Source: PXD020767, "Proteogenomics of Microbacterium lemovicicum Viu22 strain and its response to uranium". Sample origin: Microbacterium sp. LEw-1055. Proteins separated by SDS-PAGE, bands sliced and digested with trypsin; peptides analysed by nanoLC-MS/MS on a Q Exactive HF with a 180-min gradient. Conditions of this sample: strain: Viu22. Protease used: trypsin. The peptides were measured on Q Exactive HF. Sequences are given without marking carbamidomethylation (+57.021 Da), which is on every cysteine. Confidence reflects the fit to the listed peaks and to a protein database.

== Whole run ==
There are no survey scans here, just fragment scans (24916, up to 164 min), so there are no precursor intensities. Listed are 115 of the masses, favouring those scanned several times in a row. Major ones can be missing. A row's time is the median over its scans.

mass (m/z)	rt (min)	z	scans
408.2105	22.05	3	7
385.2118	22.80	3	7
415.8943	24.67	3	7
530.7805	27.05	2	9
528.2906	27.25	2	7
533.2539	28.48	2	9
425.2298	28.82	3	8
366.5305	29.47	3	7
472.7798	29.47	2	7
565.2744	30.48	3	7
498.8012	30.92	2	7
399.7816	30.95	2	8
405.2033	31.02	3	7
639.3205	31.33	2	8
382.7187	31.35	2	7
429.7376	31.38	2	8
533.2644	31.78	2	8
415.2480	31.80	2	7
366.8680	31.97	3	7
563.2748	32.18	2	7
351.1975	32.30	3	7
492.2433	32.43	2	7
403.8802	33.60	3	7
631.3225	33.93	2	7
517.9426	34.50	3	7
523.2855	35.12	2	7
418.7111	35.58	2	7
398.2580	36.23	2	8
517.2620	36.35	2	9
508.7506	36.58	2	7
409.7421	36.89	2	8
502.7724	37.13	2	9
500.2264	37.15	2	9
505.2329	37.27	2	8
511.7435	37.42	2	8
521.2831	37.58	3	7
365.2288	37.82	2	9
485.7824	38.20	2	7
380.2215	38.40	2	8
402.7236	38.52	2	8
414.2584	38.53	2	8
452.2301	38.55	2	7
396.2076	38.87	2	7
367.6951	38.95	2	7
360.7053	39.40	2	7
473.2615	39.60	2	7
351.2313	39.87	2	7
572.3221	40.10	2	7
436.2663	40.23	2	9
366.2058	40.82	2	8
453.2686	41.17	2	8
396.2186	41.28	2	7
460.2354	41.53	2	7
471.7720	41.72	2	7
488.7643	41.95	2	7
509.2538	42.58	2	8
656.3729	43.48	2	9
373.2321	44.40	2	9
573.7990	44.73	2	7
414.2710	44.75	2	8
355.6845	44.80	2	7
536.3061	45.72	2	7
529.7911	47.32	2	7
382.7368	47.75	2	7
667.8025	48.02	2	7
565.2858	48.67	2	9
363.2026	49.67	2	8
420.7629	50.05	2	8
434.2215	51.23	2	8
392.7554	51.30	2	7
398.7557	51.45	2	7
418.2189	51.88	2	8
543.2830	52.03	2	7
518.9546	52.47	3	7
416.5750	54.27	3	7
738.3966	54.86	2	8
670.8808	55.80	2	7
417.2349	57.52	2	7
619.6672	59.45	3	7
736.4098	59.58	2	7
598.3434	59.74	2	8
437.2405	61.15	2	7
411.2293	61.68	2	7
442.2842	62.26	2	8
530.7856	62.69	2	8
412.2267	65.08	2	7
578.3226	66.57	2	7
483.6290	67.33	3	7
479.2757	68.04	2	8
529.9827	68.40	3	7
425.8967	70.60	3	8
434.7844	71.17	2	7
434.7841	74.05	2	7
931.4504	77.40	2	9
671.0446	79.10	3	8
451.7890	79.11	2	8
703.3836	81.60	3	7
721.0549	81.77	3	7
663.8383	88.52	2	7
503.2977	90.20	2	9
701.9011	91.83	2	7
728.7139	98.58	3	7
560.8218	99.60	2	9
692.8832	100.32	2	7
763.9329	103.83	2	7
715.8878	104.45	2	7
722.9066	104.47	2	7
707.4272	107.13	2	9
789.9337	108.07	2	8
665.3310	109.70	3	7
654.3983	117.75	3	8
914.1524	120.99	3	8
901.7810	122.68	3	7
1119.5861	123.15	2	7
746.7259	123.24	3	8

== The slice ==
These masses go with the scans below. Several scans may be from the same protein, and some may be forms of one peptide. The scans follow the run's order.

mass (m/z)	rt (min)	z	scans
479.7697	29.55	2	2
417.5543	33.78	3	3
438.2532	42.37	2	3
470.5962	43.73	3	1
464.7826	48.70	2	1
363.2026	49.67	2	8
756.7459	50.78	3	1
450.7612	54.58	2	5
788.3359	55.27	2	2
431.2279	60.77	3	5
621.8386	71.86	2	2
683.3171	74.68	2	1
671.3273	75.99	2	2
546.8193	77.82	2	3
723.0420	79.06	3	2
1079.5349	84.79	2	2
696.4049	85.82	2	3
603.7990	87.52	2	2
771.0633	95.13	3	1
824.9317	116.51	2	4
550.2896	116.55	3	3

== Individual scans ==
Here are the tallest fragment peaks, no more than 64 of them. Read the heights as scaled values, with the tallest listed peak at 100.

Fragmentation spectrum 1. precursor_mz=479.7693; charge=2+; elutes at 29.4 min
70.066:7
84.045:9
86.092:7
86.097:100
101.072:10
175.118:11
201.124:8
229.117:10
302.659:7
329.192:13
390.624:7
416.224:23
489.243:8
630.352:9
Rank 1: LSQTLSPGR, secure
Fragment ions: 86.097 [L/I immonium]; 416.224 [y4]; 329.192 [y3]; 175.118 [y1]; 101.072 [Q immonium]; 84.045 [Q-NH3 immonium]; 201.124 [b2]; 70.066 [P immonium]

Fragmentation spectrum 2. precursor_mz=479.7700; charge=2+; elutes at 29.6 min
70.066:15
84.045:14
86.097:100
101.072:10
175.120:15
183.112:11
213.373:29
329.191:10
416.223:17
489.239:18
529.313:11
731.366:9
The same precursor as scan 1 and at about the same time. The peaks in common include that scan's y1, y3 and y4.
Rank 1: LSQTLSPGR, secure
Fragment ions: 86.097 [L/I immonium]; 416.223 [y4]; 175.120 [y1]; 70.066 [P immonium]; 84.045 [Q-NH3 immonium]; 529.313 [y5]; 183.112 [b2-H2O]; 101.072 [Q immonium]; 329.191 [y3]

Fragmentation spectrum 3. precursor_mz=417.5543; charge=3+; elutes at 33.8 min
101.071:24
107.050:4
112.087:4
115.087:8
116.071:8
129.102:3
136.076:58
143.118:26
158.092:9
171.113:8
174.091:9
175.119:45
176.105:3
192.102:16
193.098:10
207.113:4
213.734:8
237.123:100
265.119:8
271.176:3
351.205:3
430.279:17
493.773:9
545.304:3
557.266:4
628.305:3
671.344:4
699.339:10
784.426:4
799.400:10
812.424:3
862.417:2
Rank 1: TYAVDRDAAIR, secure
Fragment ions: 237.123 [a2]; 136.076 [Y immonium]; 175.119 [y1]; 143.118 [AV-CO internal]; 430.279 [y4]; 799.400 [y7-NH3]; 158.092 [y1-NH3]; 493.773 [y9(2+)]; 171.113 [AV internal]; 265.119 [b2]; 112.087 [R-NH3 immonium]; 545.304 [y5]; 271.176 [y2-NH3]; 351.205 [y6(2+)]

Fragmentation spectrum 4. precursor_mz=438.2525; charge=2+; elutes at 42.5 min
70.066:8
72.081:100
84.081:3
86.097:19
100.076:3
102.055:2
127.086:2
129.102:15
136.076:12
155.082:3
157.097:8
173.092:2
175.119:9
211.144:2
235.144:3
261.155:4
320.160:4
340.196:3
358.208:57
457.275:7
Rank 1: VGVYVPGGK, secure
Fragment ions: 72.081 [V immonium]; 358.208 [y4]; 129.102 [a2]; 136.076 [Y immonium]; 70.066 [P immonium]; 157.097 [b2]; 457.275 [y5]; 261.155 [y3]; 320.160 [GVY internal]; 340.196 [y4-H2O]; 84.081 [K-NH3 immonium]; 155.082 [PG internal]; 127.086 [PG-CO internal]

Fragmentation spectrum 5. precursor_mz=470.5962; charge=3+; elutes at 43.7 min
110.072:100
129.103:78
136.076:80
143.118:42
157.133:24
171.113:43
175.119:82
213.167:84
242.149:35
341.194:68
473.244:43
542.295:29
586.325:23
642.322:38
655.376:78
Rank 1: KGDLAGIITAEHGK, probable
Fragment ions: 110.072 [H immonium]; 129.103 [y1-H2O]; 655.376 [b7]; 341.194 [y3]; 642.322 [y6]; 242.149 [LAG internal]; 542.295 [b6]

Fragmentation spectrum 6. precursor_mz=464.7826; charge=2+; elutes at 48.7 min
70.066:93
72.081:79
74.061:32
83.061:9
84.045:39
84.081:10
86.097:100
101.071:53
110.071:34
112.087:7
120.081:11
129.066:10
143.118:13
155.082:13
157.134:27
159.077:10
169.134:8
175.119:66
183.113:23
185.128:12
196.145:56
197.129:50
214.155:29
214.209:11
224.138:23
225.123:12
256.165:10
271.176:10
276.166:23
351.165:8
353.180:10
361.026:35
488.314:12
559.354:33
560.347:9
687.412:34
Rank 1: QLQASLIR, secure
Protein: Histidine ammonia-lyase (hutH, A0A4Y3QIN2, Microbacterium testaceum)
Fragment ions: 86.097 [L/I immonium]; 175.119 [y1]; 101.071 [a1]; 84.045 [Q-NH3 immonium]; 687.412 [y6]; 559.354 [y5]; 214.155 [a2]; 224.138 [b2-H2O]; 488.314 [y4]; 225.123 [b2-NH3]; 271.176 [y2-NH3]; 353.180 [b3-NH3]; 112.087 [R-NH3 immonium]

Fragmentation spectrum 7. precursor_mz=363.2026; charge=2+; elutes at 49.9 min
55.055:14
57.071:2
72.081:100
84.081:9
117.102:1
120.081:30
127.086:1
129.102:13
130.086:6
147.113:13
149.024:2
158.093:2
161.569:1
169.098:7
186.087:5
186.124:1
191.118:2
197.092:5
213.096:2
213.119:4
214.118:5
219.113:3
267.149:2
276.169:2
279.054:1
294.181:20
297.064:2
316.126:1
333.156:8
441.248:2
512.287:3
Rank 1: no peptide assigned

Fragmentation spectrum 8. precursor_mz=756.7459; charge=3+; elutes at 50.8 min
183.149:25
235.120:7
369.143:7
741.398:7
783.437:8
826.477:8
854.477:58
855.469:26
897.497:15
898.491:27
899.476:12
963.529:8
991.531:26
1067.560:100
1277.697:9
Rank 1: VLRDDLAAHPLPAGTTGIGHTR, probable
Fragment ions: 1067.560 [y11]; 854.477 [b8]; 991.531 [b9]; 899.476 [y9]; 1277.697 [y13]; 783.437 [b7]; 826.477 [a8]; 235.120 [HP internal]; 741.398 [y7]

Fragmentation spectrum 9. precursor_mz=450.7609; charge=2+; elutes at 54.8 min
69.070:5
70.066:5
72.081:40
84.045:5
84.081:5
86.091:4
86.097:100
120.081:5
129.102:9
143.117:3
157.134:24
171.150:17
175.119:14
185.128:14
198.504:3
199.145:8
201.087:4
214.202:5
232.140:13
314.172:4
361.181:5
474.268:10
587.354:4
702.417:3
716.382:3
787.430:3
Rank 1: IAELLEGR, secure
Fragment ions: 86.097 [L/I immonium]; 157.134 [a2]; 175.119 [y1]; 185.128 [b2]; 232.140 [y2]; 474.268 [y4]; 361.181 [y3]; 84.045 [E-H2O immonium]; 314.172 [b3]; 201.087 [AE internal]; 587.354 [y5]; 716.382 [y6]; 787.430 [y7]

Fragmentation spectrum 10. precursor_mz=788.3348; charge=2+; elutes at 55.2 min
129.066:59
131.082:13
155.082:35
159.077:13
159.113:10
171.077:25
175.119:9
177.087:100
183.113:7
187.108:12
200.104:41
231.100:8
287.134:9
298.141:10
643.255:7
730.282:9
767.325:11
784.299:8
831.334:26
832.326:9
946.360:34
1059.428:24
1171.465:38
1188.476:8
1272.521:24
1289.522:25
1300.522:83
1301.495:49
Rank 1: unknown

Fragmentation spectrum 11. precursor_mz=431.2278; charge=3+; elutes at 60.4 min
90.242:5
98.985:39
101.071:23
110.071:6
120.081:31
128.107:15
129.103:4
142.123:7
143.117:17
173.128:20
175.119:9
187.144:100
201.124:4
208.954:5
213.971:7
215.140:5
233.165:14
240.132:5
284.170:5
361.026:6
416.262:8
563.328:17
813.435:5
Rank 1: no confident match

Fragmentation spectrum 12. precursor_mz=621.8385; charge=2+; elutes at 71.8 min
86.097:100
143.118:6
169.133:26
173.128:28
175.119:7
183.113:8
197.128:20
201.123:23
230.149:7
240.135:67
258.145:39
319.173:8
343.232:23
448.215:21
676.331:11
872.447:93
Rank 1: ISGLPVIDESGR, secure
Fragment ions: 86.097 [L/I immonium]; 872.447 [y8]; 240.135 [b3-H2O]; 258.145 [b3]; 173.128 [a2]; 169.133 [PV-CO internal]; 201.123 [b2]; 448.215 [y4]; 197.128 [PV internal]; 676.331 [y6]; 319.173 [y3]; 183.113 [b2-H2O]; 175.119 [y1]; 230.149 [a3]

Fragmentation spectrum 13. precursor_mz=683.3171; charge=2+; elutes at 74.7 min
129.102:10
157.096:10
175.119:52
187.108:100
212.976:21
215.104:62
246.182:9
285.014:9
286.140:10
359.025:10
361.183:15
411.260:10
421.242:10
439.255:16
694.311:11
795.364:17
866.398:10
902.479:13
Rank 1: DVVDAATAFDADR, secure
Fragment ions: 187.108 [a2]; 215.104 [b2]; 175.119 [y1]; 795.364 [y7]; 361.183 [y3]; 694.311 [y6]; 866.398 [y8]; 286.140 [VDA internal]

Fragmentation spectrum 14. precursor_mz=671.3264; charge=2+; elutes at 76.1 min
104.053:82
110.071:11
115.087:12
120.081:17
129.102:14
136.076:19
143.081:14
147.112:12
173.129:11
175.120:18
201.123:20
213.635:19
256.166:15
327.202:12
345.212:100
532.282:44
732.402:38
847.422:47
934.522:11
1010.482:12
Rank 1: LSMYDSLSAAAGR, secure
Fragment ions: 104.053 [M immonium]; 847.422 [y9]; 532.282 [y6]; 732.402 [y8]; 201.123 [b2]; 136.076 [Y immonium]; 175.120 [y1]; 143.081 [AA internal]; 115.087 [AA-CO internal]; 1010.482 [y10]; 173.129 [a2]

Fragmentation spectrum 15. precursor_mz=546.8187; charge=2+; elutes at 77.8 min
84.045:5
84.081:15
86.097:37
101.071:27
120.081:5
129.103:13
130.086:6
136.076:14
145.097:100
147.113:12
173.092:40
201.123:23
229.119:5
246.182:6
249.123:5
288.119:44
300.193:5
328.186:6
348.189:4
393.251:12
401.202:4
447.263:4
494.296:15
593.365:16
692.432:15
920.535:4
Rank 1: TADIVVTFVK, secure
Fragment ions: 145.097 [a2]; 288.119 [b3]; 173.092 [b2]; 86.097 [L/I immonium]; 201.123 [VT internal]; 593.365 [y5]; 692.432 [y6]; 84.081 [K-NH3 immonium]; 494.296 [y4]; 129.103 [y1-H2O]; 147.113 [y1]; 393.251 [y3]; 246.182 [y2]; 328.186 [DIV internal]; 130.086 [y1-NH3]; 229.119 [DI internal]; 300.193 [VVT internal]; 120.081 [F immonium]; 249.123 [TF internal]; 920.535 [y8]; 401.202 [b4]; 348.189 [VTF internal]; 447.263 [VVTF internal]

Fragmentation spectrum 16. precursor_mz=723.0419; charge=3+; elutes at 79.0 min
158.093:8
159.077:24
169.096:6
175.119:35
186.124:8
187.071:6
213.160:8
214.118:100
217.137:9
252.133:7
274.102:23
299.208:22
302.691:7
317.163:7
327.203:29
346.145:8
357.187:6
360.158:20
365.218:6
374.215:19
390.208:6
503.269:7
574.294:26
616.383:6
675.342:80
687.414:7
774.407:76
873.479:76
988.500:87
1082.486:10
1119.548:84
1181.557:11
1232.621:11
Rank 1: SADAGGGPRPSEVLGEAILQSR, probable
Fragment ions: 988.500 [b21-NH3(2+)]; 873.479 [y8]; 175.119 [y1]; 159.077 [b2]; 274.102 [b3]; 1181.557 [b13]; 1082.486 [b12]; 158.093 [y1-NH3]; 687.414 [y6]; 616.383 [y5]; 390.208 [y3]

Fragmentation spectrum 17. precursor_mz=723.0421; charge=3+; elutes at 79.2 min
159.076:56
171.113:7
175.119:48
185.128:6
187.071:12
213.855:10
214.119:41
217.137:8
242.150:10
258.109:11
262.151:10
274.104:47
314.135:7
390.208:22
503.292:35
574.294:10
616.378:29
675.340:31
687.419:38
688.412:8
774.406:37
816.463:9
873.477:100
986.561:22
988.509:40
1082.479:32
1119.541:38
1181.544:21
The same precursor as scan 16 and at about the same time. The peaks in common include that scan's b3, b12, b13, y1, y3, y5, y6 and y8.
Rank 1: SADAGGGPRPSEVLGEAILQSR, secure
Fragment ions: 873.477 [y8]; 159.076 [b2]; 175.119 [y1]; 274.104 [b3]; 687.419 [y6]; 503.292 [y4]; 1082.479 [b12]; 616.378 [y5]; 390.208 [y3]; 986.561 [y9]; 1181.544 [b13]; 187.071 [AD internal]; 258.109 [ADA internal]; 262.151 [y2]; 242.150 [LQ internal]; 816.463 [y7]; 171.113 [LG internal]; 314.135 [PSE internal]; 185.128 [AI internal]

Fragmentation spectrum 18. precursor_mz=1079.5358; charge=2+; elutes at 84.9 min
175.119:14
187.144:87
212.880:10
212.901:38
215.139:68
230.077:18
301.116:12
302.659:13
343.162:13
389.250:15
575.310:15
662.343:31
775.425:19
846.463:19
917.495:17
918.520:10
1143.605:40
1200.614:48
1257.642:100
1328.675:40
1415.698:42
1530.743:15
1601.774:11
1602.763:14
Rank 1: TLLNDADSAGGPEAALSGETIR, secure
Fragment ions: 1257.642 [y13]; 187.144 [a2]; 215.139 [b2]; 1200.614 [y12]; 1415.698 [y15]; 1143.605 [y11]; 1328.675 [y14]; 662.343 [y6]; 775.425 [y7]; 846.463 [y8]; 230.077 [ND internal]; 917.495 [y9]; 1530.743 [y16]; 575.310 [y5]; 389.250 [y3]; 175.119 [y1]; 343.162 [LND internal]; 301.116 [NDA internal]; 1601.774 [y17]

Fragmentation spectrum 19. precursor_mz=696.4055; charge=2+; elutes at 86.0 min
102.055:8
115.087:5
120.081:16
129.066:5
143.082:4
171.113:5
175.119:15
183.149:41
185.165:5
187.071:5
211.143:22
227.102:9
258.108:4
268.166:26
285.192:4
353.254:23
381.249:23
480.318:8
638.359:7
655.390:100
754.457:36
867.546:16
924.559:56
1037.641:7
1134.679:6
Rank 1: AGEPLGLVPAGLAAR, secure
Fragment ions: 655.390 [y7]; 924.559 [y10]; 183.149 [PL-CO internal]; 754.457 [y8]; 268.166 [PLG internal]; 381.249 [PLGL internal]; 211.143 [PL internal]; 867.546 [y9]; 175.119 [y1]; 227.102 [EP internal]; 480.318 [PLGLV internal]; 102.055 [E immonium]; 638.359 [b7]; 1037.641 [y11]; 1134.679 [y12]; 129.066 [b2]; 187.071 [GE internal]; 171.113 [LG internal]; 115.087 [AA-CO internal]; 143.082 [AA internal]; 258.108 [b3]

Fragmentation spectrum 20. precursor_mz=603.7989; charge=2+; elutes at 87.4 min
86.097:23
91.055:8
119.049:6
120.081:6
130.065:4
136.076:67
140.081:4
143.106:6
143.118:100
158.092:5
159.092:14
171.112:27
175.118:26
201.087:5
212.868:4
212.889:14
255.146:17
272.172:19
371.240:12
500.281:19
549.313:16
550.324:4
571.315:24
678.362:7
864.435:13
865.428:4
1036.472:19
Rank 1: AVGDWEFNLR, secure
Fragment ions: 143.118 [a2]; 171.112 [b2]; 175.118 [y1]; 86.097 [L/I immonium]; 1036.472 [y8]; 549.313 [y4]; 159.092 [W immonium]; 864.435 [y6]; 120.081 [F immonium]; 158.092 [y1-NH3]

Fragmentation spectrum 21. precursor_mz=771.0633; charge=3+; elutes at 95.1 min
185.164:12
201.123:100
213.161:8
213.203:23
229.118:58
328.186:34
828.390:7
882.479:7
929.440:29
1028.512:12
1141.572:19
Rank 1: DIVIVDTDDALLVTTSEHAQR, probable
Fragment ions: 201.123 [a2]; 229.118 [b2]; 328.186 [b3]; 929.440 [y8]; 185.164 [IV-CO internal]; 1028.512 [y9]; 213.161 [IV internal]; 828.390 [y7]

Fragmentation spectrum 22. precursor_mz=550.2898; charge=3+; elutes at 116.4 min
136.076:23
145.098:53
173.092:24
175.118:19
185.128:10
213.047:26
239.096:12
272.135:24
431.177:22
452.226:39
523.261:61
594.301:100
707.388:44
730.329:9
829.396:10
Rank 1: TAEEIADVLLAAYNR, secure
Fragment ions: 594.301 [y5]; 523.261 [y4]; 145.098 [a2]; 707.388 [y6]; 452.226 [y3]; 272.135 [y2-NH3]; 173.092 [b2]; 136.076 [Y immonium]; 431.177 [b4]; 175.118 [y1]; 829.396 [b8]; 185.128 [IA internal]; 730.329 [b7]

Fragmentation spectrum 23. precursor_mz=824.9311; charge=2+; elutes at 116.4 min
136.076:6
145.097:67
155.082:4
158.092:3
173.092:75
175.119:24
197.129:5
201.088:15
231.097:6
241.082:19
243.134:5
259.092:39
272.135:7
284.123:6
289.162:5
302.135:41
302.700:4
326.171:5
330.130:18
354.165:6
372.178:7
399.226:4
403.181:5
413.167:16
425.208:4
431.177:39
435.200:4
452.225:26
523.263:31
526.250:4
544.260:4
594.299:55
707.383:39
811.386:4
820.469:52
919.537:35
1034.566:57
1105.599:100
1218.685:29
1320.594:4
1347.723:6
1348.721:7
Same neutral mass as scan 22, in a different charge state and at about the same time. The peaks in common include that scan's b2, b4, y1, y3, y4, y5 and y6.
Rank 1: TAEEIADVLLAAYNR, secure
Fragment ions: 1105.599 [y10]; 173.092 [b2]; 145.097 [a2]; 1034.566 [y9]; 594.299 [y5]; 820.469 [y7]; 302.135 [b3]; 707.383 [y6]; 431.177 [b4]; 259.092 [EE internal]; 919.537 [y8]; 523.263 [y4]; 1218.685 [y11]; 452.225 [y3]; 175.119 [y1]; 241.082 [EE-H2O internal]; 330.130 [AEE internal]; 413.167 [b4-H2O]; 201.088 [AE internal]; 1348.721 [y12 isotope]; 372.178 [EEI internal]; 272.135 [y2-NH3]; 354.165 [EEI-H2O internal]; 1347.723 [y12]; 136.076 [Y immonium]; 284.123 [b3-H2O]; 231.097 [EE-CO internal]; 289.162 [y2]; 403.181 [a4]; 243.134 [EI internal]; 435.200 [y3-NH3]; 811.386 [b8-H2O]; 155.082 [b2-H2O]; 544.260 [b5]; 526.250 [b5-H2O]; 399.226 [IADV internal]; 158.092 [y1-NH3]

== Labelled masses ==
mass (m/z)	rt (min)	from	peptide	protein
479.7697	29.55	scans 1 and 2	LSQTLSPGR	-
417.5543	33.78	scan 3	TYAVDRDAAIR	-
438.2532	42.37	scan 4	VGVYVPGGK	-
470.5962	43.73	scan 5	KGDLAGIITAEHGK	-
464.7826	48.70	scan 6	QLQASLIR	hutH
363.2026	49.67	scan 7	no label	-
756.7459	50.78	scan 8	VLRDDLAAHPLPAGTTGIGHTR	-
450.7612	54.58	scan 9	IAELLEGR	-
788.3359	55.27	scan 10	no label	-
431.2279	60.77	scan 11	no label	-
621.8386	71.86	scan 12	ISGLPVIDESGR	-
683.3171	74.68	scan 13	DVVDAATAFDADR	-
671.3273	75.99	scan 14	LSMYDSLSAAAGR	-
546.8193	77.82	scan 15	TADIVVTFVK	-
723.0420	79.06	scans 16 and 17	SADAGGGPRPSEVLGEAILQSR	-
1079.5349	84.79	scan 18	TLLNDADSAGGPEAALSGETIR	-
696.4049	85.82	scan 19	AGEPLGLVPAGLAAR	-
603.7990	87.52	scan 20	AVGDWEFNLR	-
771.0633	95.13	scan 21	DIVIVDTDDALLVTTSEHAQR	-
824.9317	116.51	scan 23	TAEEIADVLLAAYNR	-
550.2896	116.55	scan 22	TAEEIADVLLAAYNR	-